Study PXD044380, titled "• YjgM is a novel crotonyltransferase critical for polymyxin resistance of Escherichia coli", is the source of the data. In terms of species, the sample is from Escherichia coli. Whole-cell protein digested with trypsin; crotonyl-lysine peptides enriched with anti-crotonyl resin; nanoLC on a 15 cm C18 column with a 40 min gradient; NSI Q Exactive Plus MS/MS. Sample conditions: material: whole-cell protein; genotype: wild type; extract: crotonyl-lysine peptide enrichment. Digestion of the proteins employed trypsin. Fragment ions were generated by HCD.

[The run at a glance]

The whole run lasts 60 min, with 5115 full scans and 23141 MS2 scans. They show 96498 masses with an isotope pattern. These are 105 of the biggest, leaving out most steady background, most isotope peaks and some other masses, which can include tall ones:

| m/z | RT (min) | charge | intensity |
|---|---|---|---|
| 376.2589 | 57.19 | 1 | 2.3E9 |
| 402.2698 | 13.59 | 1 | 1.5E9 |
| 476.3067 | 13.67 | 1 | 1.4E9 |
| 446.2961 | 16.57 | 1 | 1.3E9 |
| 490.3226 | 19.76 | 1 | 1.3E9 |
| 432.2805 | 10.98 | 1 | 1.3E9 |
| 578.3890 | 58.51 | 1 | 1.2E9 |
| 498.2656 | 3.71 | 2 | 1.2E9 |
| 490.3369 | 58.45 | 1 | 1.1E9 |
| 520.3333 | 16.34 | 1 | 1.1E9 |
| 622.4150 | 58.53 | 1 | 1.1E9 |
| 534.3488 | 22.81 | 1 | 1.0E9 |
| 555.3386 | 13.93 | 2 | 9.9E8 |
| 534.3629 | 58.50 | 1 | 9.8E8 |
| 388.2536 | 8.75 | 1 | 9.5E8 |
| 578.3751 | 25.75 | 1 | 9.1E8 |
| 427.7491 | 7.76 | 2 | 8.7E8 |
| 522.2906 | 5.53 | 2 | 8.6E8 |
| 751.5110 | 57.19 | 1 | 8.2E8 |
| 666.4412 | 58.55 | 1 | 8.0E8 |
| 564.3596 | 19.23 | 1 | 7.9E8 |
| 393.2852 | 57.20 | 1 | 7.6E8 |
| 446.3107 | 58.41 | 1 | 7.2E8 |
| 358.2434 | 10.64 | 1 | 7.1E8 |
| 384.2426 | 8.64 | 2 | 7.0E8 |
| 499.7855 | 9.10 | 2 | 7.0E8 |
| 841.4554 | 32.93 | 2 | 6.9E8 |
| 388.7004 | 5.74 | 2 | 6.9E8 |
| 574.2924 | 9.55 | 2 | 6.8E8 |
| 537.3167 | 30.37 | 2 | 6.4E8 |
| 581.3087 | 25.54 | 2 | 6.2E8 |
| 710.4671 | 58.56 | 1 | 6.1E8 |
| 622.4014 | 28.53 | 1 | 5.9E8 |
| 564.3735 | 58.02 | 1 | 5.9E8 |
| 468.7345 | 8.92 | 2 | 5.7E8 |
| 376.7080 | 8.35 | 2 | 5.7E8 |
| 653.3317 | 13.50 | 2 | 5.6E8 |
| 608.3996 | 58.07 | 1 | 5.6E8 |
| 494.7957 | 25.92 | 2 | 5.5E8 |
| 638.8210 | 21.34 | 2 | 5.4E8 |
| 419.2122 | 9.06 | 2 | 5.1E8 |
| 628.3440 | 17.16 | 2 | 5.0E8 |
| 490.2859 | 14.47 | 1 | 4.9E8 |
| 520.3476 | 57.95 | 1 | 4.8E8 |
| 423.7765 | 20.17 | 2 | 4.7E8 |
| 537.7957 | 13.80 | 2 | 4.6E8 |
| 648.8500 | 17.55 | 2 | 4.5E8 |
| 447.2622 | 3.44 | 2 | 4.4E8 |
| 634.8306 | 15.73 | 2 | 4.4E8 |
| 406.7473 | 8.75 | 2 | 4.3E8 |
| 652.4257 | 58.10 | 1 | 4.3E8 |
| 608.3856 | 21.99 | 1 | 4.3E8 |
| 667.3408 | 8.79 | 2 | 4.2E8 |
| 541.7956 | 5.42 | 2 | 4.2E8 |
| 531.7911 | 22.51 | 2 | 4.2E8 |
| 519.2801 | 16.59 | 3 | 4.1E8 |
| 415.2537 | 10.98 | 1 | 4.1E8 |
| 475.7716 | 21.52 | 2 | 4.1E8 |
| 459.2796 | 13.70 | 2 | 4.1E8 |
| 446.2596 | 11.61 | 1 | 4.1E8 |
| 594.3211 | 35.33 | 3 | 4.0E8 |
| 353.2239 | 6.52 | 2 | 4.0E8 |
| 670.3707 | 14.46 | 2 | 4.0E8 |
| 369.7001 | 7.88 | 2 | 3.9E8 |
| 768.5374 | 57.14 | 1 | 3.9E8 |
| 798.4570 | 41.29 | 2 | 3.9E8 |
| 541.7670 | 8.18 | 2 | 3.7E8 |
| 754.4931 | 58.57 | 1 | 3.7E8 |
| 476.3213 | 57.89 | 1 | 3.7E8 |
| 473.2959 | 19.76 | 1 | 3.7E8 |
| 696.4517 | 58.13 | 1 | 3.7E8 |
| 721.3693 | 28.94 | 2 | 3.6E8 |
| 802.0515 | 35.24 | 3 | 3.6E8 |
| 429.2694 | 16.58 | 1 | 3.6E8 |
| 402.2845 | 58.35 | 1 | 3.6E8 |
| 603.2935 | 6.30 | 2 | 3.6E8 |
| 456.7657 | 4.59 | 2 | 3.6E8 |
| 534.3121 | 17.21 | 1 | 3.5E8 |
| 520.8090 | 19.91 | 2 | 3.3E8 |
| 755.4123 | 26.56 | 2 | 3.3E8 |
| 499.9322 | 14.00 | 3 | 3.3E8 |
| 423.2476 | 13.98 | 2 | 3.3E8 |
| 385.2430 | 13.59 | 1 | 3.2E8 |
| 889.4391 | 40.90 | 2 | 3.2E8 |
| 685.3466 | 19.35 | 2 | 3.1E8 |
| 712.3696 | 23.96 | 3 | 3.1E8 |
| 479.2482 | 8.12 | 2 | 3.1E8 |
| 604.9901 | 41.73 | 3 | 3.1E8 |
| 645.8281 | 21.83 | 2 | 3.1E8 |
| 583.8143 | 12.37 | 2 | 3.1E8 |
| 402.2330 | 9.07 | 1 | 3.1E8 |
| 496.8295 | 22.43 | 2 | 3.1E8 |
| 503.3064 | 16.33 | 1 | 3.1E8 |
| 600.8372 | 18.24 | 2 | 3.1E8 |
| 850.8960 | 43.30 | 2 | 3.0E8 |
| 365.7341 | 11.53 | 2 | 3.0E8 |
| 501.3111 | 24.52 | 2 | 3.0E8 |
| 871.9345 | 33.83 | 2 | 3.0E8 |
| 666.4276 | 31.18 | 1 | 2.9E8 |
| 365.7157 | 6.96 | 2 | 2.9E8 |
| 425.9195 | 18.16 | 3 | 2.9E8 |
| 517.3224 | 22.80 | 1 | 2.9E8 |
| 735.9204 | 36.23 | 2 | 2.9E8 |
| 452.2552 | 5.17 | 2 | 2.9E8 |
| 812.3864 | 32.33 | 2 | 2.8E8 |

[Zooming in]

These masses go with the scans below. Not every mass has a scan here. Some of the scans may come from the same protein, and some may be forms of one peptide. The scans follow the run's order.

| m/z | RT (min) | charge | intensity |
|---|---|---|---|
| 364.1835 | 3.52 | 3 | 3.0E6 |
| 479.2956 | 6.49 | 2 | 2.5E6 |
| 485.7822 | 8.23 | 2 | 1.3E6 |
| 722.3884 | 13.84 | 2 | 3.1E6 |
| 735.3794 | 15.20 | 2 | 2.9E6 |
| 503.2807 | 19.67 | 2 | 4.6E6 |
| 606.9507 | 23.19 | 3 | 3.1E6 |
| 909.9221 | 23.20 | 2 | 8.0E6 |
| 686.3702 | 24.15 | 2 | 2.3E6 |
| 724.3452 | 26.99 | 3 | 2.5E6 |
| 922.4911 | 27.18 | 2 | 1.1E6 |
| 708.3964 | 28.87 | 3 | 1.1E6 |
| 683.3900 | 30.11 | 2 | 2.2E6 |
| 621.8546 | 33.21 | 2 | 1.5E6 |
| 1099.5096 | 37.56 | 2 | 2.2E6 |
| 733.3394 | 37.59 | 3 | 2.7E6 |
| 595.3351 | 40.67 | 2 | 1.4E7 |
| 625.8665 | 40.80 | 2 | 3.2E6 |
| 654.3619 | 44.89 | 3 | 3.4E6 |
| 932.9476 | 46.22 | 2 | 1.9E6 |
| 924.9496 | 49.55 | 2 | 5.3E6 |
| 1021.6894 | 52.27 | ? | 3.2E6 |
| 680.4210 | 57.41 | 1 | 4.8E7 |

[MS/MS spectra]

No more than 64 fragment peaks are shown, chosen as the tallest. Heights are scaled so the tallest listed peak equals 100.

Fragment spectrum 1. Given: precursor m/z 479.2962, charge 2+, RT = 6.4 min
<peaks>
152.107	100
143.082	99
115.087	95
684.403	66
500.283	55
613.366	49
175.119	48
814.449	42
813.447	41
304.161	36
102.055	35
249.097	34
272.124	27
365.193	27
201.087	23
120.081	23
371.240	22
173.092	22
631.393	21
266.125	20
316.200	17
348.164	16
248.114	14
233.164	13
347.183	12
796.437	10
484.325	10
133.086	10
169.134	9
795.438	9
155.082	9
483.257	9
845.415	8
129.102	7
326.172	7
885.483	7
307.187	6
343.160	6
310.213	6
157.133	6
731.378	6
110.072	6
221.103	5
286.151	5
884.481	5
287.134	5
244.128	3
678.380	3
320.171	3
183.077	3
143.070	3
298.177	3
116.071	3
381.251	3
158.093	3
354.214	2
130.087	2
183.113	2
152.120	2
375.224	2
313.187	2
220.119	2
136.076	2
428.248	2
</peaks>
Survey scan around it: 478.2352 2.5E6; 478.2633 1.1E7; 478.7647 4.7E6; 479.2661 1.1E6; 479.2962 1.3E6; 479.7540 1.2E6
Putative peptide: not identified

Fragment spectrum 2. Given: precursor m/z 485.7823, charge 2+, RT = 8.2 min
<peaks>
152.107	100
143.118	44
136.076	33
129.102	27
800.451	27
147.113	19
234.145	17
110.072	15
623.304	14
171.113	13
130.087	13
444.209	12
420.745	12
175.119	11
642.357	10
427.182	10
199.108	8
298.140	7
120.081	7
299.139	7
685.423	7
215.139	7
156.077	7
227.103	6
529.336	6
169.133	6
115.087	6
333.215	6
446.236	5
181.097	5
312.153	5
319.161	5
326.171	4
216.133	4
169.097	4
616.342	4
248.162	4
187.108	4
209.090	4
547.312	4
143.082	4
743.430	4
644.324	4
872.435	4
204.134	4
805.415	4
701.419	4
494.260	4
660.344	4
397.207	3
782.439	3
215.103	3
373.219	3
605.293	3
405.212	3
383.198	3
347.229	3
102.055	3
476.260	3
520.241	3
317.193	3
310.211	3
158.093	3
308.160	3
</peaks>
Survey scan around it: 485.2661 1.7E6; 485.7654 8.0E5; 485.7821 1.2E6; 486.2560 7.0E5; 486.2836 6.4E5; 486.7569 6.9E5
Putative peptide: AVDGVK(cr)SVK
Estimated probability: 0.95
Matched peaks:
<peaks>
152.107	100 none
143.118	44 a2+
136.076	33 none
129.102	27 y1-H2O+
800.451	27 y7+
147.113	19 y1+
234.145	17 none
110.072	15 none
623.304	14 none
171.113	13 b2+
130.087	13 y1-NH3+
444.209	12 none
420.745	12 none
175.119	11 none
642.357	10 none
427.182	10 none
199.108	8 none
298.140	7 none
120.081	7 none
299.139	7 none
685.423	7 y6+
215.139	7 none
156.077	7 none
227.103	6 none
529.336	6 y4+
169.133	6 none
115.087	6 none
333.215	6 y3+
446.236	5 none
181.097	5 none
312.153	5 none
319.161	5 none
326.171	4 none
216.133	4 none
169.097	4 none
616.342	4 none
248.162	4 none
187.108	4 none
209.090	4 none
547.312	4 none
143.082	4 none
743.430	4 none
644.324	4 none
872.435	4 none
204.134	4 none
805.415	4 none
701.419	4 none
494.260	4 none
660.344	4 none
397.207	3 none
782.439	3 y7-H2O+
215.103	3 none
373.219	3 none
605.293	3 none
405.212	3 none
383.198	3 none
347.229	3 none
102.055	3 none
476.260	3 none
520.241	3 none
317.193	3 none
310.211	3 none
158.093	3 none
308.160	3 none
</peaks>

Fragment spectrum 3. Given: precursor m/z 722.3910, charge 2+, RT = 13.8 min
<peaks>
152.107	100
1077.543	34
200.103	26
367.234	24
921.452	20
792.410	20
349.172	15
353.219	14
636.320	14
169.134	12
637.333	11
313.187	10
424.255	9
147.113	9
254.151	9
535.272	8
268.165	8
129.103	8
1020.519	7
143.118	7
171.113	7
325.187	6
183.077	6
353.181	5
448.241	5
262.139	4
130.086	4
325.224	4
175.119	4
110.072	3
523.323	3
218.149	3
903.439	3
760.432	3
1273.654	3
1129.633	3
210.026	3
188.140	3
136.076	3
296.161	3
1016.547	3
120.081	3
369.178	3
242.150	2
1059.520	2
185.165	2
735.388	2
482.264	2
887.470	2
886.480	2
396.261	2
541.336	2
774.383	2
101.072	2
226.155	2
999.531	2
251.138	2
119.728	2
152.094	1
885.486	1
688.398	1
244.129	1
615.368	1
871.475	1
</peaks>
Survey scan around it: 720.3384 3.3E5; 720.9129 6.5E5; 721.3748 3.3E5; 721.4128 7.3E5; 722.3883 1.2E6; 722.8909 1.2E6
Putative peptide: VAK(cr)GVEGVTSVSDK
Estimated probability: 0.99
Matched peaks:
<peaks>
152.107	100 none
1077.543	34 y11+
200.103	26 none
367.234	24 b3+
921.452	20 y9+
792.410	20 y8+
349.172	15 y3+
353.219	14 int(K(cr)GV)
636.320	14 y6+
169.134	12 none
637.333	11 y12++
313.187	10 none
424.255	9 b4+
147.113	9 y1+
254.151	9 int(K(cr)G)
535.272	8 y5+
268.165	8 int(AK(cr))
129.103	8 y1-H2O+
1020.519	7 y10+
143.118	7 a2+
171.113	7 b2+
325.187	6 int(AK(cr)G)
183.077	6 none
353.181	5 none
448.241	5 y4+
262.139	4 y2+
130.086	4 y1-NH3+
325.224	4 none
175.119	4 none
110.072	3 none
523.323	3 b5+
218.149	3 none
903.439	3 y9-H2O+
760.432	3 none
1273.654	3 y12+
1129.633	3 none
210.026	3 none
188.140	3 none
136.076	3 none
296.161	3 none
1016.547	3 none
120.081	3 none
369.178	3 none
242.150	2 none
1059.520	2 none
185.165	2 none
735.388	2 y7+
482.264	2 int(K(cr)GVE)
887.470	2 none
886.480	2 none
396.261	2 a4+
541.336	2 none
774.383	2 none
101.072	2 none
226.155	2 int(K(cr)G-CO)
999.531	2 none
251.138	2 none
119.728	2 none
152.094	1 none
885.486	1 none
688.398	1 none
244.129	1 y2-H2O+
615.368	1 none
871.475	1 none
</peaks>

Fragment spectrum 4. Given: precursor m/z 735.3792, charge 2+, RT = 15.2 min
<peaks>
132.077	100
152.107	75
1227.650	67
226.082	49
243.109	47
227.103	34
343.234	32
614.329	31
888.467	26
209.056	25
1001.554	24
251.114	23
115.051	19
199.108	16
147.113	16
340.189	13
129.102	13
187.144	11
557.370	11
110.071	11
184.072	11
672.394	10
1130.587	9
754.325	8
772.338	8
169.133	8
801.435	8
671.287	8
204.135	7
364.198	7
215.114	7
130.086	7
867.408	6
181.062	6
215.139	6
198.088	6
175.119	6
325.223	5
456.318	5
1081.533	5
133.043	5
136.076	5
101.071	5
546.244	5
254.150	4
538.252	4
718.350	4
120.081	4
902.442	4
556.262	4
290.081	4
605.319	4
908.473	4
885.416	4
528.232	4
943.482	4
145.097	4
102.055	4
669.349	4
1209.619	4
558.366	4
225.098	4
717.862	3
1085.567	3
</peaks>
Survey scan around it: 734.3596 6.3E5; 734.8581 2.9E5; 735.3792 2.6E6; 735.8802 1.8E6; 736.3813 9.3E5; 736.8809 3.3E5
Putative peptide: NQPELSEDTIK(cr)K
Estimated probability: 0.99
Matched peaks:
<peaks>
132.077	100 none
152.107	75 none
1227.650	67 y10+
226.082	49 b2-NH3+
243.109	47 b2+
227.103	34 int(PE)
343.234	32 y2+
614.329	31 y10++
888.467	26 y7+
209.056	25 none
1001.554	24 y8+
251.114	23 none
115.051	19 none
199.108	16 int(PE-CO)
147.113	16 y1+
340.189	13 int(PEL)
129.102	13 y1-H2O+
187.144	11 int(TI-CO)
557.370	11 y4+
110.071	11 none
184.072	11 none
672.394	10 y5+
1130.587	9 y9+
754.325	8 none
772.338	8 none
169.133	8 none
801.435	8 y6+
671.287	8 int(PELSED)
204.135	7 none
364.198	7 none
215.114	7 a2+
130.086	7 y1-NH3+
867.408	6 none
181.062	6 none
215.139	6 int(TI)
198.088	6 none
175.119	6 none
325.223	5 y2-H2O+
456.318	5 y3+
1081.533	5 none
133.043	5 none
136.076	5 none
101.071	5 imm Q
546.244	5 none
254.150	4 none
538.252	4 none
718.350	4 none
120.081	4 none
902.442	4 none
556.262	4 int(PELSE)
290.081	4 none
605.319	4 y10-H2O++
908.473	4 none
885.416	4 none
528.232	4 none
943.482	4 none
145.097	4 none
102.055	4 imm E
669.349	4 y11-H2O++
1209.619	4 none
558.366	4 none
225.098	4 b2-H2O+
717.862	3 none
1085.567	3 none
</peaks>

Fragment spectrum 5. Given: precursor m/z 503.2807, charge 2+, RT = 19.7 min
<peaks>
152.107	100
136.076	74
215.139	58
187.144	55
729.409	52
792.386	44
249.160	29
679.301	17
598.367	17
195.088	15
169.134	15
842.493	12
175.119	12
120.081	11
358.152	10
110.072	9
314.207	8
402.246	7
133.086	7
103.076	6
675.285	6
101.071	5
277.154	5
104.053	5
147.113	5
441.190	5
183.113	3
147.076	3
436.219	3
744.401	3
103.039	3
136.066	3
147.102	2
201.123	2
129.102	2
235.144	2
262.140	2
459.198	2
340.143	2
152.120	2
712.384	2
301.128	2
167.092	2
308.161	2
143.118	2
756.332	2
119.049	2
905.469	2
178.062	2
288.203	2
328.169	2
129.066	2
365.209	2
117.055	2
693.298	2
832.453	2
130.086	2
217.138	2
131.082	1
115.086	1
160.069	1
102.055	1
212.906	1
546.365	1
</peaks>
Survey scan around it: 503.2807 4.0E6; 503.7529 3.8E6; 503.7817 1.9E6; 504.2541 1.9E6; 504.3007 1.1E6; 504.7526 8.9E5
Putative peptide: YLMK(cr)NLR
Estimated probability: 0.99
Matched peaks:
<peaks>
152.107	100 none
136.076	74 imm Y
215.139	58 none
187.144	55 none
729.409	52 y5+
792.386	44 none
249.160	29 a2+
679.301	17 none
598.367	17 y4+
195.088	15 none
169.134	15 none
842.493	12 y6+
175.119	12 y1+
120.081	11 none
358.152	10 none
110.072	9 none
314.207	8 none
402.246	7 y3+
133.086	7 none
103.076	6 none
675.285	6 none
101.071	5 none
277.154	5 b2+
104.053	5 imm M
147.113	5 none
441.190	5 none
183.113	3 none
147.076	3 none
436.219	3 none
744.401	3 none
103.039	3 none
136.066	3 none
147.102	2 none
201.123	2 none
129.102	2 none
235.144	2 none
262.140	2 none
459.198	2 none
340.143	2 none
152.120	2 none
712.384	2 y5-NH3+
301.128	2 none
167.092	2 none
308.161	2 none
143.118	2 none
756.332	2 none
119.049	2 none
905.469	2 none
178.062	2 none
288.203	2 y2+
328.169	2 none
129.066	2 none
365.209	2 y5++
117.055	2 none
693.298	2 none
832.453	2 none
130.086	2 none
217.138	2 none
131.082	1 none
115.086	1 none
160.069	1 none
102.055	1 none
212.906	1 none
546.365	1 none
</peaks>

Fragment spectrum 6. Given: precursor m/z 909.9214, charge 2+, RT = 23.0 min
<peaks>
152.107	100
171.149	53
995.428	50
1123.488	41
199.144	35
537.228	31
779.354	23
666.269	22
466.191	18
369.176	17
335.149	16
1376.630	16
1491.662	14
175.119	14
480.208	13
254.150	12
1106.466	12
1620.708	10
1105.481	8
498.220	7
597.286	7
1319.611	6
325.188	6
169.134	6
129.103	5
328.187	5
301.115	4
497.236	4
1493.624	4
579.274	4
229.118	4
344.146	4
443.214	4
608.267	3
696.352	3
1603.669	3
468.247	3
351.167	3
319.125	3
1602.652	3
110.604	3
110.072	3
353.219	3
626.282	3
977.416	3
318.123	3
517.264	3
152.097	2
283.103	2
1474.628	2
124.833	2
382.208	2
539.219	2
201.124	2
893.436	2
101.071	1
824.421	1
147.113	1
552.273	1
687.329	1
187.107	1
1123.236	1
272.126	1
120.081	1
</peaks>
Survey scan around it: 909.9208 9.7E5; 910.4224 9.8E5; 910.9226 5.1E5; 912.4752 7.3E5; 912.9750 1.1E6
Putative peptide: VVEDGK(cr)QSELEAMC(cam)R
Estimated probability: 0.99
Matched peaks:
<peaks>
152.107	100 none
171.149	53 a2+
995.428	50 y8+
1123.488	41 y9+
199.144	35 b2+
537.228	31 y4+
779.354	23 y6+
666.269	22 y5+
466.191	18 y3+
369.176	17 int(DGK(cr))
335.149	16 y2+
1376.630	16 y11+
1491.662	14 y12+
175.119	14 y1+
480.208	13 none
254.150	12 int(GK(cr))
1106.466	12 y9-NH3+
1620.708	10 y13+
1105.481	8 y9-H2O+
498.220	7 y8++
597.286	7 none
1319.611	6 y10+
325.188	6 int(K(cr)Q)
169.134	6 none
129.103	5 none
328.187	5 b3+
301.115	4 none
497.236	4 int(DGK(cr)Q)
1493.624	4 none
579.274	4 none
229.118	4 int(VE)
344.146	4 int(VED)
443.214	4 b4+
608.267	3 none
696.352	3 b6+
1603.669	3 y13-NH3+
468.247	3 none
351.167	3 none
319.125	3 none
1602.652	3 none
110.604	3 none
110.072	3 none
353.219	3 none
626.282	3 none
977.416	3 y8-H2O+
318.123	3 y2-NH3+
517.264	3 none
152.097	2 none
283.103	2 none
1474.628	2 y12-NH3+
124.833	2 none
382.208	2 int(GK(cr)Q)
539.219	2 none
201.124	2 int(VE-CO)
893.436	2 b8-H2O+
101.071	1 imm Q
824.421	1 b7+
147.113	1 none
552.273	1 none
687.329	1 none
187.107	1 none
1123.236	1 none
272.126	1 none
120.081	1 none
</peaks>

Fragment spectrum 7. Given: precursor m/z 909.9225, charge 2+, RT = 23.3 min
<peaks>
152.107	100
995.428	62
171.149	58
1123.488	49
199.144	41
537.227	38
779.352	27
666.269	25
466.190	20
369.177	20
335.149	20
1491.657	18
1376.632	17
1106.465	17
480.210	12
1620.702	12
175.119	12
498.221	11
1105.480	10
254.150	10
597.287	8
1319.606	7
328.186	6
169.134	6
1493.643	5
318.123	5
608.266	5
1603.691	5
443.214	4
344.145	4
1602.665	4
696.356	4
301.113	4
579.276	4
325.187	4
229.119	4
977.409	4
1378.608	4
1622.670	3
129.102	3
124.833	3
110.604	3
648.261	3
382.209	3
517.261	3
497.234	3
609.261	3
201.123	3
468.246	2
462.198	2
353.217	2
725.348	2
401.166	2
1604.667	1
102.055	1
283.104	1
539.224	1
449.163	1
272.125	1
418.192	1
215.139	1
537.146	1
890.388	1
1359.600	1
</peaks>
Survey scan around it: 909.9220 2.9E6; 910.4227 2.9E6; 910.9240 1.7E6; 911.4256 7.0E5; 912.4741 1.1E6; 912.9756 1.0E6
The same precursor as scan 6 and at about the same time. The peaks in common include scan 6's y6+, y8+, y8++, y9+, y10+, y11+, y12+ and y13+.
Putative peptide: VVEDGK(cr)QSELEAMC(cam)R
Estimated probability: 0.99
Matched peaks:
<peaks>
152.107	100 none
995.428	62 y8+
171.149	58 a2+
1123.488	49 y9+
199.144	41 b2+
537.227	38 y4+
779.352	27 y6+
666.269	25 y5+
466.190	20 y3+
369.177	20 int(DGK(cr))
335.149	20 y2+
1491.657	18 y12+
1376.632	17 y11+
1106.465	17 y9-NH3+
480.210	12 none
1620.702	12 y13+
175.119	12 y1+
498.221	11 y8++
1105.480	10 y9-H2O+
254.150	10 int(GK(cr))
597.287	8 none
1319.606	7 y10+
328.186	6 b3+
169.134	6 none
1493.643	5 none
318.123	5 y2-NH3+
608.266	5 none
1603.691	5 none
443.214	4 b4+
344.145	4 int(VED)
1602.665	4 none
696.356	4 b6+
301.113	4 none
579.276	4 none
325.187	4 int(K(cr)Q)
229.119	4 int(VE)
977.409	4 y8-H2O+
1378.608	4 none
1622.670	3 none
129.102	3 none
124.833	3 none
110.604	3 none
648.261	3 y5-H2O+
382.209	3 int(GK(cr)Q)
517.261	3 none
497.234	3 int(DGK(cr)Q)
609.261	3 none
201.123	3 int(VE-CO)
468.246	2 none
462.198	2 none
353.217	2 none
725.348	2 none
401.166	2 int(VEDG)
1604.667	1 none
102.055	1 imm E
283.104	1 none
539.224	1 none
449.163	1 y3-NH3+
272.125	1 none
418.192	1 none
215.139	1 none
537.146	1 none
890.388	1 y7-H2O+
1359.600	1 y11-NH3+
</peaks>

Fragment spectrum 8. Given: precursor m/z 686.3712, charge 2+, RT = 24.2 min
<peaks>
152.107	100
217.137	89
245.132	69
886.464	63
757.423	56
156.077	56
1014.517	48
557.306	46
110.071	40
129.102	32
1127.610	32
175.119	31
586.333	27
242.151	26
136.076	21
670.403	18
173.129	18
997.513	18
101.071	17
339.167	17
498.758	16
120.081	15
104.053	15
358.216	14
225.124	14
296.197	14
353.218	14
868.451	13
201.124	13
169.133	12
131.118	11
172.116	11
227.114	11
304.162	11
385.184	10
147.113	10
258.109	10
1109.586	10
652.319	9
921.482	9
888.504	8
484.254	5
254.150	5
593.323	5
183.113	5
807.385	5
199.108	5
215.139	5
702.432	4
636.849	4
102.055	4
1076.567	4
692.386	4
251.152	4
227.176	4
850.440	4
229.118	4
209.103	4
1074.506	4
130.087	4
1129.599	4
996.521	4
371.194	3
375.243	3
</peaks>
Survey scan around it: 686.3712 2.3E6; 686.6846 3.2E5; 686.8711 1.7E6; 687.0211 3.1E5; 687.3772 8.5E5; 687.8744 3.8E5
Putative peptide: MLLQESIGK(cr)ER
Estimated probability: 0.90
Matched peaks:
<peaks>
152.107	100 none
217.137	89 a2+
245.132	69 b2+
886.464	63 y7+
757.423	56 y6+
156.077	56 none
1014.517	48 y8+
557.306	46 y4+
110.071	40 none
129.102	32 none
1127.610	32 y9+
175.119	31 y1+
586.333	27 none
242.151	26 int(LQ)
136.076	21 none
670.403	18 none
173.129	18 int(SI-CO)
997.513	18 none
101.071	17 imm Q
339.167	17 none
498.758	16 y8-H2O++
120.081	15 none
104.053	15 imm M
358.216	14 b3+
225.124	14 none
296.197	14 none
353.218	14 none
868.451	13 y7-H2O+
201.124	13 int(SI)
169.133	12 none
131.118	11 none
172.116	11 none
227.114	11 none
304.162	11 y2+
385.184	10 none
147.113	10 none
258.109	10 int(QE)
1109.586	10 y9-H2O+
652.319	9 none
921.482	9 none
888.504	8 none
484.254	5 none
254.150	5 int(GK(cr))
593.323	5 none
183.113	5 int(SI-H2O)
807.385	5 none
199.108	5 none
215.139	5 none
702.432	4 none
636.849	4 none
102.055	4 imm E
1076.567	4 none
692.386	4 none
251.152	4 none
227.176	4 int(LL)
850.440	4 none
229.118	4 none
209.103	4 none
1074.506	4 none
130.087	4 none
1129.599	4 none
996.521	4 y8-H2O+
371.194	3 int(LQE)
375.243	3 none
</peaks>

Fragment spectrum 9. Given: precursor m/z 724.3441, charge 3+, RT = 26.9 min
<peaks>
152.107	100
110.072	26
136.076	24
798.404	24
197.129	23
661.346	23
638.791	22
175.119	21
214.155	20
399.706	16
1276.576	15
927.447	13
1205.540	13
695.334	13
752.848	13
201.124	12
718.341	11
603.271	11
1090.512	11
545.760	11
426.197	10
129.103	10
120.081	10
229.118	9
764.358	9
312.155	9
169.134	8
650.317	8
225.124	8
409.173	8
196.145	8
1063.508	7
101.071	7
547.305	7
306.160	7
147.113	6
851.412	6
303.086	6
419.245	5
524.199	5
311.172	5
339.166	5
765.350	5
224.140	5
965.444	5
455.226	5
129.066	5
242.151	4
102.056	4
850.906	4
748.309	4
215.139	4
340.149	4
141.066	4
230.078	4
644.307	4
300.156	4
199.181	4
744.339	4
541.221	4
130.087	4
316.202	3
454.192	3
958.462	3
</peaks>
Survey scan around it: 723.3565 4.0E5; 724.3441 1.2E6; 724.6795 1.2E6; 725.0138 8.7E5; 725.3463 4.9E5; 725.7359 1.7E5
Putative peptide: QLDNK(cr)DIADYEHNQLMR
Estimated probability: 0.99
Matched peaks:
<peaks>
152.107	100 none
110.072	26 imm H
136.076	24 imm Y
798.404	24 y6+
197.129	23 none
661.346	23 y5+
638.791	22 y10++
175.119	21 y1+
214.155	20 a2+
399.706	16 y6++
1276.576	15 y10+
927.447	13 y7+
1205.540	13 y9+
695.334	13 y11++
752.848	13 y12++
201.124	12 int(LD-CO)
718.341	11 prec-H2O+++
603.271	11 y9++
1090.512	11 y8+
545.760	11 y8++
426.197	10 int(DNK(cr))
129.103	10 none
120.081	10 none
229.118	9 int(LD)
764.358	9 b6-H2O+
312.155	9 int(K(cr)D)
169.134	8 none
650.317	8 b5-NH3+
225.124	8 b2-NH3+
409.173	8 none
196.145	8 none
1063.508	7 b9-H2O+
101.071	7 a1+
547.305	7 y4+
306.160	7 y2+
147.113	6 none
851.412	6 y13++ isotope
303.086	6 none
419.245	5 y3+
524.199	5 none
311.172	5 int(NK(cr))
339.166	5 b3-H2O+
765.350	5 none
224.140	5 b2-H2O+
965.444	5 y15++
455.226	5 y7-H2O++
129.066	5 none
242.151	4 b2+
102.056	4 imm E
850.906	4 y13++
748.309	4 none
215.139	4 none
340.149	4 b3-NH3+
141.066	4 none
230.078	4 int(DN)
644.307	4 none
300.156	4 int(DIA)
199.181	4 none
744.339	4 y12-NH3++
541.221	4 none
130.087	4 none
316.202	3 none
454.192	3 b4-NH3+
958.462	3 none
</peaks>

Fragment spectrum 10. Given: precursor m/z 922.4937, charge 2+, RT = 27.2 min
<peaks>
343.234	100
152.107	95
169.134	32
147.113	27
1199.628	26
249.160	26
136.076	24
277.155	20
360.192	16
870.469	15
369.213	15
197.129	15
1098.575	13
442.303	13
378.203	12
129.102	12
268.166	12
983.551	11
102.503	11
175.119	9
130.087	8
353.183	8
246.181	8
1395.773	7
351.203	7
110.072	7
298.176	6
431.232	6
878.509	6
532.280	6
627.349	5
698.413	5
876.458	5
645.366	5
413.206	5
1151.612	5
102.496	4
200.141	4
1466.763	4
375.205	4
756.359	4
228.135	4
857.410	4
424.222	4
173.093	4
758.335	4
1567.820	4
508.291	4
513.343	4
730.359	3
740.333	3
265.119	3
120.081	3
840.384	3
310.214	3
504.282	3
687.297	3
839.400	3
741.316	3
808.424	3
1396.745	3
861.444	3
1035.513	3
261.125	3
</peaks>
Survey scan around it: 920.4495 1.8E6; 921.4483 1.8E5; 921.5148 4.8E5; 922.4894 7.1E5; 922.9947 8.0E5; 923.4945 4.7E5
Putative peptide: LYTAK(cr)TDLGDNAAVPVK
Estimated probability: 0.99
Matched peaks:
<peaks>
343.234	100 y3+
152.107	95 none
169.134	32 int(VP-CO)
147.113	27 y1+
1199.628	26 y12+
249.160	26 a2+
136.076	24 imm Y
277.155	20 b2+
360.192	16 b3-H2O+
870.469	15 y9+
369.213	15 int(TAK(cr))
197.129	15 int(VP)
1098.575	13 y11+
442.303	13 y4+
378.203	12 b3+
129.102	12 y1-H2O+
268.166	12 int(AK(cr))
983.551	11 y10+
102.503	11 none
175.119	9 none
130.087	8 y1-NH3+
353.183	8 none
246.181	8 y2+
1395.773	7 none
351.203	7 int(TAK(cr)-H2O)
110.072	7 none
298.176	6 int(K(cr)T)
431.232	6 b4-H2O+
878.509	6 none
532.280	6 int(YTAK(cr))
627.349	5 b5-H2O+
698.413	5 y7+
876.458	5 none
645.366	5 b5+
413.206	5 int(K(cr)TD)
1151.612	5 none
102.496	4 none
200.141	4 none
1466.763	4 none
375.205	4 none
756.359	4 none
228.135	4 none
857.410	4 none
424.222	4 none
173.093	4 int(TA)
758.335	4 none
1567.820	4 y15+
508.291	4 none
513.343	4 y5+
730.359	3 none
740.333	3 none
265.119	3 int(YT)
120.081	3 none
840.384	3 none
310.214	3 none
504.282	3 none
687.297	3 none
839.400	3 none
741.316	3 none
808.424	3 none
1396.745	3 none
861.444	3 none
1035.513	3 none
261.125	3 none
</peaks>

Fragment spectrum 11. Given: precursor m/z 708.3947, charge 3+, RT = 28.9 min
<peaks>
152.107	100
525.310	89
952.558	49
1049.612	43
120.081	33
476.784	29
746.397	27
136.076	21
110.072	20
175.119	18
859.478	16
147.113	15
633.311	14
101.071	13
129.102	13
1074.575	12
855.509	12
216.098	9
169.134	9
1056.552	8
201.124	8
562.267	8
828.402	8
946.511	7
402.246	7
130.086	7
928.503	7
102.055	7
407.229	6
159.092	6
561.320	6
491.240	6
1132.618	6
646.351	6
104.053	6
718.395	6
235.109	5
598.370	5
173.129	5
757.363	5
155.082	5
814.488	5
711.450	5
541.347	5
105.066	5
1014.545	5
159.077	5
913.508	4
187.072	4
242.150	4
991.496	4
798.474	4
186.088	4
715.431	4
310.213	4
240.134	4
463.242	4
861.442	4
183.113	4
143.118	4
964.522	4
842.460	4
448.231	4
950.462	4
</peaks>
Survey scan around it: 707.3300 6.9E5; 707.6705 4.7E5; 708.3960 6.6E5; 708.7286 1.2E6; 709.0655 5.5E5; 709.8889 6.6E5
Putative peptide: GGAPAHAALLSQPPGSLK(cr)GGLR
Estimated probability: 0.99
Matched peaks:
<peaks>
152.107	100 none
525.310	89 y10++
952.558	49 y9+
1049.612	43 y10+
120.081	33 none
476.784	29 y9++
746.397	27 b9+
136.076	21 none
110.072	20 imm H
175.119	18 y1+
859.478	16 b10+
147.113	15 none
633.311	14 b8+
101.071	13 imm Q
129.102	13 none
1074.575	12 b12+
855.509	12 y8+
216.098	9 int(SQ)
169.134	9 none
1056.552	8 b12-H2O+
201.124	8 int(LS)
562.267	8 b7+
828.402	8 none
946.511	7 b11+
402.246	7 y4+
130.086	7 none
928.503	7 b11-H2O+
102.055	7 none
407.229	6 none
159.092	6 none
561.320	6 none
491.240	6 b6+
1132.618	6 none
646.351	6 none
104.053	6 none
718.395	6 none
235.109	5 none
598.370	5 y5+
173.129	5 int(LS-CO)
757.363	5 none
155.082	5 int(PG)
814.488	5 none
711.450	5 y6+
541.347	5 none
105.066	5 none
1014.545	5 none
159.077	5 none
913.508	4 none
187.072	4 none
242.150	4 none
991.496	4 none
798.474	4 none
186.088	4 b3+
715.431	4 none
310.213	4 int(LK(cr))
240.134	4 int(APA)
463.242	4 a6+
861.442	4 none
183.113	4 int(LS-H2O)
143.118	4 none
964.522	4 none
842.460	4 none
448.231	4 int(PAHAA)
950.462	4 none
</peaks>

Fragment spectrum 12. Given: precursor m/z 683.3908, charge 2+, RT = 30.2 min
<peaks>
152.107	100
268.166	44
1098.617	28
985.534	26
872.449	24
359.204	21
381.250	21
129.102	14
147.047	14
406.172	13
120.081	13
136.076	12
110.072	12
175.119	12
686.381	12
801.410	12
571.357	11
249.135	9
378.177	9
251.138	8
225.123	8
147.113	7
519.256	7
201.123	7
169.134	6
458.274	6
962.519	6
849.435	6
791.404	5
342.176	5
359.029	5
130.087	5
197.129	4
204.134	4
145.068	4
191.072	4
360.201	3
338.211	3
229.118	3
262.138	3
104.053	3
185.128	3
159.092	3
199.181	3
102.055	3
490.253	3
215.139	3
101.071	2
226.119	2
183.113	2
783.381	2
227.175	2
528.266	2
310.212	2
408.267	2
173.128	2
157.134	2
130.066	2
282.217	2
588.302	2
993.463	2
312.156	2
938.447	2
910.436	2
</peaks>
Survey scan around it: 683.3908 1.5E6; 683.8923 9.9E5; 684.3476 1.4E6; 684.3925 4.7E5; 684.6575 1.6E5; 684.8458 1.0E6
Putative peptide: AK(cr)LLADDIVPSR
Estimated probability: 0.99
Matched peaks:
<peaks>
152.107	100 none
268.166	44 b2+
1098.617	28 y10+
985.534	26 y9+
872.449	24 y8+
359.204	21 y3+
381.250	21 b3+
129.102	14 none
147.047	14 none
406.172	13 none
120.081	13 none
136.076	12 none
110.072	12 none
175.119	12 y1+
686.381	12 y6+
801.410	12 y7+
571.357	11 y5+
249.135	9 none
378.177	9 none
251.138	8 b2-NH3+
225.123	8 none
147.113	7 none
519.256	7 none
201.123	7 int(DI-CO)
169.134	6 int(VP-CO)
458.274	6 y4+
962.519	6 none
849.435	6 none
791.404	5 none
342.176	5 y3-NH3+
359.029	5 none
130.087	5 none
197.129	4 int(VP)
204.134	4 none
145.068	4 none
191.072	4 none
360.201	3 none
338.211	3 none
229.118	3 int(DI)
262.138	3 none
104.053	3 none
185.128	3 int(LA)
159.092	3 none
199.181	3 int(LL-CO)
102.055	3 none
490.253	3 none
215.139	3 none
101.071	2 none
226.119	2 none
183.113	2 none
783.381	2 none
227.175	2 int(LL)
528.266	2 none
310.212	2 int(K(cr)L)
408.267	2 none
173.128	2 none
157.134	2 int(LA-CO)
130.066	2 none
282.217	2 int(K(cr)L-CO)
588.302	2 none
993.463	2 none
312.156	2 none
938.447	2 none
910.436	2 none
</peaks>

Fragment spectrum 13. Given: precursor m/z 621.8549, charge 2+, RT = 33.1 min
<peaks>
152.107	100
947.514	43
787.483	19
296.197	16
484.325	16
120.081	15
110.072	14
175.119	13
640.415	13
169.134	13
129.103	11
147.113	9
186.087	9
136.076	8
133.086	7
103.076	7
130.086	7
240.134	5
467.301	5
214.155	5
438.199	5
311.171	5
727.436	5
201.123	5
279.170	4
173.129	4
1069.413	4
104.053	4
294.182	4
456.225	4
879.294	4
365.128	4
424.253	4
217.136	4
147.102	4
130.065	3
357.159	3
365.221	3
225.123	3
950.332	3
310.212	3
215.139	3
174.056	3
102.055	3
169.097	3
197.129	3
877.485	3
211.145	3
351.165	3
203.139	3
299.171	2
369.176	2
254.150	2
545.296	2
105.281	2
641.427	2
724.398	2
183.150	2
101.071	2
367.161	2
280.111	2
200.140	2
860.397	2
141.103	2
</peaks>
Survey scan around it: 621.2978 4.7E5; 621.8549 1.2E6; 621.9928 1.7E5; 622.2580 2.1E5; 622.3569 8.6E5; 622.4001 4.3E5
Putative peptide: VK(cr)C(cam)FGVPLVR
Estimated probability: 0.99
Matched peaks:
<peaks>
152.107	100 none
947.514	43 y8+
787.483	19 y7+
296.197	16 b2+
484.325	16 y4+
120.081	15 imm F
110.072	14 none
175.119	13 y1+
640.415	13 y6+
169.134	13 none
129.103	11 none
147.113	9 none
186.087	9 none
136.076	8 none
133.086	7 none
103.076	7 none
130.086	7 none
240.134	5 none
467.301	5 y4-NH3+
214.155	5 none
438.199	5 none
311.171	5 none
727.436	5 none
201.123	5 none
279.170	4 b2-NH3+
173.129	4 none
1069.413	4 none
104.053	4 none
294.182	4 none
456.225	4 b3+
879.294	4 none
365.128	4 int(C(cam)FG)
424.253	4 none
217.136	4 none
147.102	4 none
130.065	3 none
357.159	3 none
365.221	3 none
225.123	3 none
950.332	3 none
310.212	3 int(VPL)
215.139	3 none
174.056	3 none
102.055	3 none
169.097	3 none
197.129	3 none
877.485	3 none
211.145	3 none
351.165	3 none
203.139	3 none
299.171	2 none
369.176	2 none
254.150	2 int(GVP)
545.296	2 none
105.281	2 none
641.427	2 none
724.398	2 none
183.150	2 none
101.071	2 none
367.161	2 none
280.111	2 none
200.140	2 none
860.397	2 none
141.103	2 none
</peaks>

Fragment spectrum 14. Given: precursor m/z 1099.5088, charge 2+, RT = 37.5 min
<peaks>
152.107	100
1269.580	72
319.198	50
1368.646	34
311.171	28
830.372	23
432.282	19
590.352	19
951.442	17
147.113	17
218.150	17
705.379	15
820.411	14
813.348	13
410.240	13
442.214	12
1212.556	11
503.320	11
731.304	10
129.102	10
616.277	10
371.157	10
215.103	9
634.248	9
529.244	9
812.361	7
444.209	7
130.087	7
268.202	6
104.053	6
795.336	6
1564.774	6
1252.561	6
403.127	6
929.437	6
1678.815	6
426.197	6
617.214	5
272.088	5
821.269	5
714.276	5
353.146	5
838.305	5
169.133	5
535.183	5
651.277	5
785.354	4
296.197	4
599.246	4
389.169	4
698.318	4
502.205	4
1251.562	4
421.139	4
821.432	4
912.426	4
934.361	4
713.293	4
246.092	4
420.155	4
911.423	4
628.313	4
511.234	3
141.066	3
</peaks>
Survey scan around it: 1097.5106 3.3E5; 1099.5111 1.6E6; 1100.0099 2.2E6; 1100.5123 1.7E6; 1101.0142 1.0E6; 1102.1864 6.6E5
Putative peptide: VDSSMNK(cr)VGNFMDDSAITAK
Estimated probability: 0.99
Matched peaks:
<peaks>
152.107	100 none
1269.580	72 y12+
319.198	50 y3+
1368.646	34 y13+
311.171	28 int(NK(cr))
830.372	23 b7+
432.282	19 y4+
590.352	19 y6+
951.442	17 y9+
147.113	17 y1+
218.150	17 y2+
705.379	15 y7+
820.411	14 y8+
813.348	13 b7-NH3+
410.240	13 int(NK(cr)V)
442.214	12 int(MNK(cr))
1212.556	11 y11+
503.320	11 y5+
731.304	10 none
129.102	10 y1-H2O+
616.277	10 none
371.157	10 b4-H2O+
215.103	9 b2+
634.248	9 b6+
529.244	9 int(SMNK(cr))
812.361	7 b7-H2O+
444.209	7 none
130.087	7 y1-NH3+
268.202	6 int(K(cr)V-CO)
104.053	6 imm M
795.336	6 none
1564.774	6 y14+
1252.561	6 y12-NH3+
403.127	6 none
929.437	6 b8+
1678.815	6 y15+
426.197	6 none
617.214	5 none
272.088	5 none
821.269	5 none
714.276	5 none
353.146	5 none
838.305	5 none
169.133	5 none
535.183	5 none
651.277	5 none
785.354	4 none
296.197	4 int(K(cr)V)
599.246	4 none
389.169	4 b4+
698.318	4 none
502.205	4 none
1251.562	4 y12-H2O+
421.139	4 int(DSSM)
821.432	4 none
912.426	4 b8-H2O+ isotope
934.361	4 none
713.293	4 none
246.092	4 int(MN)
420.155	4 int(SSMN)
911.423	4 b8-H2O+
628.313	4 none
511.234	3 none
141.066	3 none
</peaks>

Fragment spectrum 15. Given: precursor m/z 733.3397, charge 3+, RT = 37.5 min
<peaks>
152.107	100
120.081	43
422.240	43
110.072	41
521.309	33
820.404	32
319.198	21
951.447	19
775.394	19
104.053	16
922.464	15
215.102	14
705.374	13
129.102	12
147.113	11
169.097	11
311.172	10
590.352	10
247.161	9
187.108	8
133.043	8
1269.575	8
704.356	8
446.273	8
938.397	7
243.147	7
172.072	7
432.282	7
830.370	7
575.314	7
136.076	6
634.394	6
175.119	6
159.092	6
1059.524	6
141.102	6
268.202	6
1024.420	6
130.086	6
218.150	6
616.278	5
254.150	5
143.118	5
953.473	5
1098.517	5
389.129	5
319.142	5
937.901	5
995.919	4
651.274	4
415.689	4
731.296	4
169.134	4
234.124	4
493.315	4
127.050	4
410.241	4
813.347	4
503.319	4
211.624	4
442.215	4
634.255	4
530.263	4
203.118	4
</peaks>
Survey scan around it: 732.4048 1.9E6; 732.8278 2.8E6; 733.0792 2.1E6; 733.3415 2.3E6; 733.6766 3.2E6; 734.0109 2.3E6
The same neutral mass as scan 14, at another charge and at about the same time. Shared peaks include scan 14's y3+, y4+, y5+, y6+, y7+, y8+, y9+ and y12+.
Putative peptide: VDSSMNK(cr)VGNFMDDSAITAK
Estimated probability: 0.99
Matched peaks:
<peaks>
152.107	100 none
120.081	43 imm F
422.240	43 none
110.072	41 none
521.309	33 none
820.404	32 y8+
319.198	21 y3+
951.447	19 y9+
775.394	19 none
104.053	16 imm M
922.464	15 none
215.102	14 b2+
705.374	13 y7+
129.102	12 y1-H2O+
147.113	11 y1+
169.097	11 none
311.172	10 none
590.352	10 y6+
247.161	9 none
187.108	8 a2+
133.043	8 none
1269.575	8 y12+
704.356	8 none
446.273	8 none
938.397	7 none
243.147	7 none
172.072	7 none
432.282	7 y4+
830.370	7 b7+
575.314	7 none
136.076	6 none
634.394	6 none
175.119	6 none
159.092	6 none
1059.524	6 none
141.102	6 none
268.202	6 none
1024.420	6 none
130.086	6 y1-NH3+
218.150	6 y2+
616.278	5 none
254.150	5 none
143.118	5 none
953.473	5 none
1098.517	5 y10+
389.129	5 int(DDSA)
319.142	5 int(GNF)
937.901	5 none
995.919	4 none
651.274	4 none
415.689	4 b7++
731.296	4 none
169.134	4 none
234.124	4 none
493.315	4 none
127.050	4 none
410.241	4 int(NK(cr)V)
813.347	4 b7-NH3+
503.319	4 y5+
211.624	4 none
442.215	4 int(MNK(cr))
634.255	4 b6+
530.263	4 none
203.118	4 none
</peaks>

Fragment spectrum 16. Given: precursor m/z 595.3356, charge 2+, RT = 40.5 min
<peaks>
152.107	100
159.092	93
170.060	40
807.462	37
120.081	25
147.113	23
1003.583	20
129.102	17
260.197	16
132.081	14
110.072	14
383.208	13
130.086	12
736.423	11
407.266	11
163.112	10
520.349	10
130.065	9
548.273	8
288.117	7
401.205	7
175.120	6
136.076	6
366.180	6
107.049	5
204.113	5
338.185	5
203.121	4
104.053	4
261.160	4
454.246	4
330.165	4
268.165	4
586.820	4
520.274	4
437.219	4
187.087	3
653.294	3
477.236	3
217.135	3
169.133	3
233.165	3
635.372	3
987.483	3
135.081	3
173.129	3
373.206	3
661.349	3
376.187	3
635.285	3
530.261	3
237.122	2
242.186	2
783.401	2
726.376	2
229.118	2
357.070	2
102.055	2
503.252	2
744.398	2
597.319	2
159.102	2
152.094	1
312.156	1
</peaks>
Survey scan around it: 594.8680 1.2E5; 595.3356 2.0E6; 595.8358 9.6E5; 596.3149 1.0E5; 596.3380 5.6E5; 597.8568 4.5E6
Putative peptide: WK(cr)ATDLFLK
Estimated probability: 0.99
Matched peaks:
<peaks>
152.107	100 none
159.092	93 imm W
170.060	40 none
807.462	37 y7+
120.081	25 imm F
147.113	23 y1+
1003.583	20 y8+
129.102	17 y1-H2O+
260.197	16 y2+
132.081	14 none
110.072	14 none
383.208	13 b2+
130.086	12 y1-NH3+
736.423	11 y6+
407.266	11 y3+
163.112	10 none
520.349	10 y4+
130.065	9 none
548.273	8 none
288.117	7 int(ATD)
401.205	7 int(ATDL)
175.120	6 none
136.076	6 none
366.180	6 b2-NH3+
107.049	5 none
204.113	5 none
338.185	5 none
203.121	4 none
104.053	4 none
261.160	4 int(LF)
454.246	4 b3+
330.165	4 int(TDL)
268.165	4 int(K(cr)A)
586.820	4 prec-NH3++
520.274	4 none
437.219	4 b3-NH3+
187.087	3 none
653.294	3 b5-NH3+
477.236	3 int(TDLF)
217.135	3 none
169.133	3 none
233.165	3 int(LF-CO)
635.372	3 y5+
987.483	3 none
135.081	3 none
173.129	3 none
373.206	3 none
661.349	3 none
376.187	3 int(DLF)
635.285	3 none
530.261	3 none
237.122	2 none
242.186	2 y2-H2O+
783.401	2 b6+
726.376	2 none
229.118	2 int(DL)
357.070	2 none
102.055	2 none
503.252	2 none
744.398	2 none
597.319	2 none
159.102	2 none
152.094	1 none
312.156	1 int(TDL-H2O)
</peaks>

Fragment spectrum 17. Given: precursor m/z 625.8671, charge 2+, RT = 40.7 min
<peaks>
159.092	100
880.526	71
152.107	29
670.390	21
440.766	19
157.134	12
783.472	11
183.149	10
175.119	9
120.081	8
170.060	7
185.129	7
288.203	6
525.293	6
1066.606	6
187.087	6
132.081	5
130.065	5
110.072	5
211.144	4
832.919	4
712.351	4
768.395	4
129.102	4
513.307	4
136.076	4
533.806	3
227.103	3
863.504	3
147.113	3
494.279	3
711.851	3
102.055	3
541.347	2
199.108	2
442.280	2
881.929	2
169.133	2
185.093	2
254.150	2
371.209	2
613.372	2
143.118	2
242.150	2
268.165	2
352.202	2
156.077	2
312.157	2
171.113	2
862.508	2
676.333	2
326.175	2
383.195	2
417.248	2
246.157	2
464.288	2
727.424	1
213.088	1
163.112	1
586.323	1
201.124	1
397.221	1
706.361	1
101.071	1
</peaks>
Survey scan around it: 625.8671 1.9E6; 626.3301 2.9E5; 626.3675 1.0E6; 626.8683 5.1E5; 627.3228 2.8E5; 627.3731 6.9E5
Putative peptide: ALWPLGK(cr)ELR
Estimated probability: 0.99
Matched peaks:
<peaks>
159.092	100 imm W
880.526	71 y7+
152.107	29 none
670.390	21 y5+
440.766	19 y7++
157.134	12 a2+
783.472	11 y6+
183.149	10 int(PL-CO)
175.119	9 y1+
120.081	8 none
170.060	7 none
185.129	7 b2+
288.203	6 y2+
525.293	6 y8-NH3++
1066.606	6 y8+
187.087	6 none
132.081	5 none
130.065	5 none
110.072	5 none
211.144	4 int(PL)
832.919	4 none
712.351	4 none
768.395	4 none
129.102	4 none
513.307	4 none
136.076	4 none
533.806	3 y8++
227.103	3 none
863.504	3 y7-NH3+
147.113	3 none
494.279	3 none
711.851	3 none
102.055	3 imm E
541.347	2 none
199.108	2 none
442.280	2 none
881.929	2 none
169.133	2 none
185.093	2 none
254.150	2 int(GK(cr))
371.209	2 b3+
613.372	2 y4+
143.118	2 int(LG-CO)
242.150	2 none
268.165	2 int(PLG)
352.202	2 none
156.077	2 none
312.157	2 none
171.113	2 int(LG)
862.508	2 y7-H2O+
676.333	2 none
326.175	2 none
383.195	2 int(GK(cr)E)
417.248	2 y3+
246.157	2 none
464.288	2 int(PLGK(cr))
727.424	1 none
213.088	1 none
163.112	1 none
586.323	1 none
201.124	1 none
397.221	1 int(LWP)
706.361	1 none
101.071	1 none
</peaks>

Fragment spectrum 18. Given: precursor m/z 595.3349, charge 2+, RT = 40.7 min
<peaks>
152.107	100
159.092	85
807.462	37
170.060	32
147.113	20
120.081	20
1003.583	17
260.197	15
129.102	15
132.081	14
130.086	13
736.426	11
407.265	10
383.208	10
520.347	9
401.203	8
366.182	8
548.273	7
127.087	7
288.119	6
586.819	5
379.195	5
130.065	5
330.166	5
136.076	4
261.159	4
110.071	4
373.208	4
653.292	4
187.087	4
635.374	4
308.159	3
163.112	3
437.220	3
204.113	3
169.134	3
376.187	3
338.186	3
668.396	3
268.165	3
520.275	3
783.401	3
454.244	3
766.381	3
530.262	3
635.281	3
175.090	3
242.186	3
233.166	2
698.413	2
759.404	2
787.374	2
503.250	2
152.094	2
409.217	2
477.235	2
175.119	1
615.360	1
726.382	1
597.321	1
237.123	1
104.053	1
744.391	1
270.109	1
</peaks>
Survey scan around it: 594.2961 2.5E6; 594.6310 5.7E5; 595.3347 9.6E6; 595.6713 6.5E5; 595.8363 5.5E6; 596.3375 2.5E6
The same precursor as scan 16 and at about the same time. Shared peaks include that scan's y1+, y2+, y3+, y4+, y5+, y6+, y7+ and y8+.
Putative peptide: WK(cr)ATDLFLK
Estimated probability: 0.99
Matched peaks:
<peaks>
152.107	100 none
159.092	85 imm W
807.462	37 y7+
170.060	32 none
147.113	20 y1+
120.081	20 imm F
1003.583	17 y8+
260.197	15 y2+
129.102	15 y1-H2O+
132.081	14 none
130.086	13 y1-NH3+
736.426	11 y6+
407.265	10 y3+
383.208	10 b2+
520.347	9 y4+
401.203	8 int(ATDL)
366.182	8 b2-NH3+
548.273	7 none
127.087	7 none
288.119	6 int(ATD)
586.819	5 prec-NH3++
379.195	5 none
130.065	5 none
330.166	5 int(TDL)
136.076	4 none
261.159	4 int(LF)
110.071	4 none
373.208	4 none
653.292	4 b5-NH3+
187.087	4 none
635.374	4 y5+
308.159	3 none
163.112	3 none
437.220	3 b3-NH3+
204.113	3 none
169.134	3 none
376.187	3 int(DLF)
338.186	3 none
668.396	3 none
268.165	3 int(K(cr)A)
520.275	3 none
783.401	3 b6+
454.244	3 b3+
766.381	3 b6-NH3+
530.262	3 none
635.281	3 none
175.090	3 none
242.186	3 y2-H2O+
233.166	2 int(LF-CO)
698.413	2 none
759.404	2 none
787.374	2 none
503.250	2 none
152.094	2 none
409.217	2 none
477.235	2 int(TDLF)
175.119	1 none
615.360	1 none
726.382	1 none
597.321	1 none
237.123	1 none
104.053	1 none
744.391	1 none
270.109	1 int(ATD-H2O)
</peaks>

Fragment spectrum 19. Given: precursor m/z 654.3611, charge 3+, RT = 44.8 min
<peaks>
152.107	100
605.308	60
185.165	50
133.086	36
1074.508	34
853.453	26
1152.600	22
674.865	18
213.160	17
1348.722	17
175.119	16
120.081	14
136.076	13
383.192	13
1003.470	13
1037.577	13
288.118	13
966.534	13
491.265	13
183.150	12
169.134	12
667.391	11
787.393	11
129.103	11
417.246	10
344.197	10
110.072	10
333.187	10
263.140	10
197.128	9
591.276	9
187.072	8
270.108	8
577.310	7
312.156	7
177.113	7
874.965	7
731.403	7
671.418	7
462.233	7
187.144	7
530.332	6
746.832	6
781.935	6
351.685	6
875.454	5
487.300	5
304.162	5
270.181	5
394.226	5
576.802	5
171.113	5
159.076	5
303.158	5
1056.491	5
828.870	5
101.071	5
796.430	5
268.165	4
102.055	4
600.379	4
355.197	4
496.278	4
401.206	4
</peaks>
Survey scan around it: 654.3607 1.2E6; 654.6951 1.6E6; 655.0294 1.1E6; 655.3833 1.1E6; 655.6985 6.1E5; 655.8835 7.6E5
Putative peptide: VLGETIK(cr)DALGEHILER
Estimated probability: 0.99
Matched peaks:
<peaks>
152.107	100 none
605.308	60 none
185.165	50 a2+
133.086	36 none
1074.508	34 none
853.453	26 y7+
1152.600	22 y10+
674.865	18 y11++
213.160	17 b2+
1348.722	17 y11+
175.119	16 y1+
120.081	14 none
136.076	13 none
383.192	13 int(K(cr)DA)
1003.470	13 none
1037.577	13 y9+
288.118	13 int(GET)
966.534	13 y8+
491.265	13 none
183.150	12 none
169.134	12 none
667.391	11 y5+
787.393	11 none
129.103	11 none
417.246	10 y3+
344.197	10 none
110.072	10 imm H
333.187	10 none
263.140	10 none
197.128	9 none
591.276	9 none
187.072	8 none
270.108	8 int(GET-H2O)
577.310	7 none
312.156	7 none
177.113	7 none
874.965	7 y15++
731.403	7 y12++
671.418	7 none
462.233	7 none
187.144	7 none
530.332	6 y4+
746.832	6 none
781.935	6 y13++
351.685	6 none
875.454	5 none
487.300	5 none
304.162	5 y2+
270.181	5 b3+
394.226	5 none
576.802	5 y10++
171.113	5 none
159.076	5 none
303.158	5 none
1056.491	5 none
828.870	5 none
101.071	5 none
796.430	5 y6+
268.165	4 none
102.055	4 imm E
600.379	4 none
355.197	4 none
496.278	4 int(IK(cr)DA)
401.206	4 int(LGET)
</peaks>

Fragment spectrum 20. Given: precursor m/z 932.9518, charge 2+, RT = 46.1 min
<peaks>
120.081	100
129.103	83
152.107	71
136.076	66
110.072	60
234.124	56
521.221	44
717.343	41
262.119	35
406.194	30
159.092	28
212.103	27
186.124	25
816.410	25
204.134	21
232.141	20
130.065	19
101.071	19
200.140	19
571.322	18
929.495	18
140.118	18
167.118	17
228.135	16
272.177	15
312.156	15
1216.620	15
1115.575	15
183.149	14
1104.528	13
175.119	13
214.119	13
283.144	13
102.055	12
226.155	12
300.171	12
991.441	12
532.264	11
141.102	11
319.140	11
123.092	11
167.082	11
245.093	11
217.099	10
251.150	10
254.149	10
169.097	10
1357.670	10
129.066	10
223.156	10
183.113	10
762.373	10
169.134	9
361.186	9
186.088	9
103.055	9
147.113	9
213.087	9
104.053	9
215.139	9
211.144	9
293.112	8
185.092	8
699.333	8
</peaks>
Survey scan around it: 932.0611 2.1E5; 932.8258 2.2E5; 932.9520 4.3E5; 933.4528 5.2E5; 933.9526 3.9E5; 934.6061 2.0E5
Putative peptide: NVFM(ox)GK(cr)LNDMVNWGR
Estimated probability: 0.90
Matched peaks:
<peaks>
120.081	100 imm F
129.103	83 none
152.107	71 none
136.076	66 none
110.072	60 none
234.124	56 none
521.221	44 none
717.343	41 none
262.119	35 none
406.194	30 none
159.092	28 imm W
212.103	27 none
186.124	25 a2+
816.410	25 none
204.134	21 none
232.141	20 y2+
130.065	19 none
101.071	19 none
200.140	19 none
571.322	18 none
929.495	18 none
140.118	18 none
167.118	17 none
228.135	16 none
272.177	15 none
312.156	15 none
1216.620	15 none
1115.575	15 none
183.149	14 none
1104.528	13 y9+
175.119	13 y1+
214.119	13 b2+
283.144	13 none
102.055	12 none
226.155	12 none
300.171	12 none
991.441	12 y8+
532.264	11 y4+
141.102	11 none
319.140	11 none
123.092	11 none
167.082	11 none
245.093	11 none
217.099	10 none
251.150	10 none
254.149	10 none
169.097	10 none
1357.670	10 y11+
129.066	10 none
223.156	10 none
183.113	10 none
762.373	10 y6+
169.134	9 none
361.186	9 b3+
186.088	9 none
103.055	9 none
147.113	9 none
213.087	9 none
104.053	9 imm M
215.139	9 none
211.144	9 none
293.112	8 none
185.092	8 none
699.333	8 none
</peaks>

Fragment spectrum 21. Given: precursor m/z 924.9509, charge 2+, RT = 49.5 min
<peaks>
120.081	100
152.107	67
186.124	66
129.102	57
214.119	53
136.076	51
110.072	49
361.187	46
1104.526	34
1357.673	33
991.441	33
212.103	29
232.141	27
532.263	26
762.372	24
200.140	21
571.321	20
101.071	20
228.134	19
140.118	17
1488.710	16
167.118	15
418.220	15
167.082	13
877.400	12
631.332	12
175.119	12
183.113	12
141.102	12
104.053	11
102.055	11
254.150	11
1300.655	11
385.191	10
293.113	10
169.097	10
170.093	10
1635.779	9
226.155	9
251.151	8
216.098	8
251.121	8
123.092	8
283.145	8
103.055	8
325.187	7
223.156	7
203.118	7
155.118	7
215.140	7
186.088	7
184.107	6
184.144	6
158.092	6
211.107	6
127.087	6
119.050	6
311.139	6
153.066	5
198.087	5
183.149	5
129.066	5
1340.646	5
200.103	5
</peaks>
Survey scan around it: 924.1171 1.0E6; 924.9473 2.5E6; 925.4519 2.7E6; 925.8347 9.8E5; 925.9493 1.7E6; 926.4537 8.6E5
Compared with scan 20, this peptide measures about 16.00 Da lighter. Shared peaks include that scan's b3+, y1+, y2+, y4+, y6+, y8+, y9+ and y11+.
Putative peptide: NVFMGK(cr)LNDMVNWGR
Estimated probability: 0.99
Matched peaks:
<peaks>
120.081	100 imm F
152.107	67 none
186.124	66 a2+
129.102	57 none
214.119	53 b2+
136.076	51 none
110.072	49 none
361.187	46 b3+
1104.526	34 y9+
1357.673	33 y11+
991.441	33 y8+
212.103	29 none
232.141	27 y2+
532.263	26 y4+
762.372	24 y6+
200.140	21 int(LN-CO)
571.321	20 none
101.071	20 none
228.134	19 int(LN)
140.118	17 none
1488.710	16 y12+
167.118	15 none
418.220	15 y3+
167.082	13 none
877.400	12 y7+
631.332	12 y5+
175.119	12 y1+
183.113	12 none
141.102	12 none
104.053	11 imm M
102.055	11 none
254.150	11 int(GK(cr))
1300.655	11 y10+
385.191	10 int(MGK(cr))
293.113	10 none
169.097	10 none
170.093	10 none
1635.779	9 y13+
226.155	9 int(GK(cr)-CO)
251.151	8 none
216.098	8 none
251.121	8 none
123.092	8 none
283.145	8 none
103.055	8 none
325.187	7 none
223.156	7 none
203.118	7 none
155.118	7 none
215.140	7 none
186.088	7 none
184.107	6 none
184.144	6 none
158.092	6 y1-NH3+
211.107	6 none
127.087	6 none
119.050	6 none
311.139	6 none
153.066	5 none
198.087	5 none
183.149	5 none
129.066	5 none
1340.646	5 y11-NH3+
200.103	5 none
</peaks>

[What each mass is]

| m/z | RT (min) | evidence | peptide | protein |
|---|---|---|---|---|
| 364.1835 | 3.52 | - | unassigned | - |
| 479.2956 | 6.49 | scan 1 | unassigned | - |
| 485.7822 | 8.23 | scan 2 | AVDGVK(cr)SVK | osmY |
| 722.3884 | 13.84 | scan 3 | VAK(cr)GVEGVTSVSDK | osmY |
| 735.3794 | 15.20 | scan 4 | NQPELSEDTIK(cr)K | ppc |
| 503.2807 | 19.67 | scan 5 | YLMK(cr)NLR | ppc |
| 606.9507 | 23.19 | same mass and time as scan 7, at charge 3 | VVEDGK(cr)QSELEAMC(cam)R | ppc |
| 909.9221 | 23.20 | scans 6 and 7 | VVEDGK(cr)QSELEAMC(cam)R | ppc |
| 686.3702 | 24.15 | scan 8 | MLLQESIGK(cr)ER | nuoB |
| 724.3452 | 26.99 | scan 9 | QLDNK(cr)DIADYEHNQLMR | ppc |
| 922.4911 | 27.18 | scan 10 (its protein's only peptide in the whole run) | LYTAK(cr)TDLGDNAAVPVK | sbcB (rests on one peptide) |
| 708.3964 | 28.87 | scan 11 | GGAPAHAALLSQPPGSLK(cr)GGLR | ppc |
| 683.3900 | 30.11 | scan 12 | AK(cr)LLADDIVPSR | osmY |
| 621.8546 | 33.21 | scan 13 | VK(cr)C(cam)FGVPLVR | ppc |
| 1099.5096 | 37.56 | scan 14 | VDSSMNK(cr)VGNFMDDSAITAK | osmY |
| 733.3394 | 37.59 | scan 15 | VDSSMNK(cr)VGNFMDDSAITAK | osmY |
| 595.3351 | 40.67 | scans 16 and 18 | WK(cr)ATDLFLK | ppc |
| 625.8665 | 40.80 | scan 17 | ALWPLGK(cr)ELR | ppc |
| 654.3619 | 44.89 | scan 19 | VLGETIK(cr)DALGEHILER | ppc |
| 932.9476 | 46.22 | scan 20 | NVFM(ox)GK(cr)LNDMVNWGR | nuoB |
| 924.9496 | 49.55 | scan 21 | NVFMGK(cr)LNDMVNWGR | nuoB |
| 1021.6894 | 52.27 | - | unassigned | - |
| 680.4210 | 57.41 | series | likely an ethoxylated polymer, in a series 44.026 Da apart in neutral mass | - |

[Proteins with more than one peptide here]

- Scans 2, 3, 12, 14 and 15: 4 peptides of Osmotically-inducible protein Y (osmY, P0AFH8). These scans cover residues 43-62, 105-118, 144-155 and 187-195 of its 201 residues.
- Scans 4, 5, 6, 7, 9, 11, 13, 16, 17, 18 and 19: 9 peptides of Phosphoenolpyruvate carboxylase (ppc, P00864). These scans cover residues 18-34, 113-124, 160-176, 273-281, 314-320, 383-392, 588-609, 741-755 and 790-799 of its 883 residues.
- Scans 8, 20 and 21: 2 peptides of NADH-quinone oxidoreductase subunit B (nuoB, P0AFC9). These scans cover residues 36-50 and 170-180 of its 220 residues.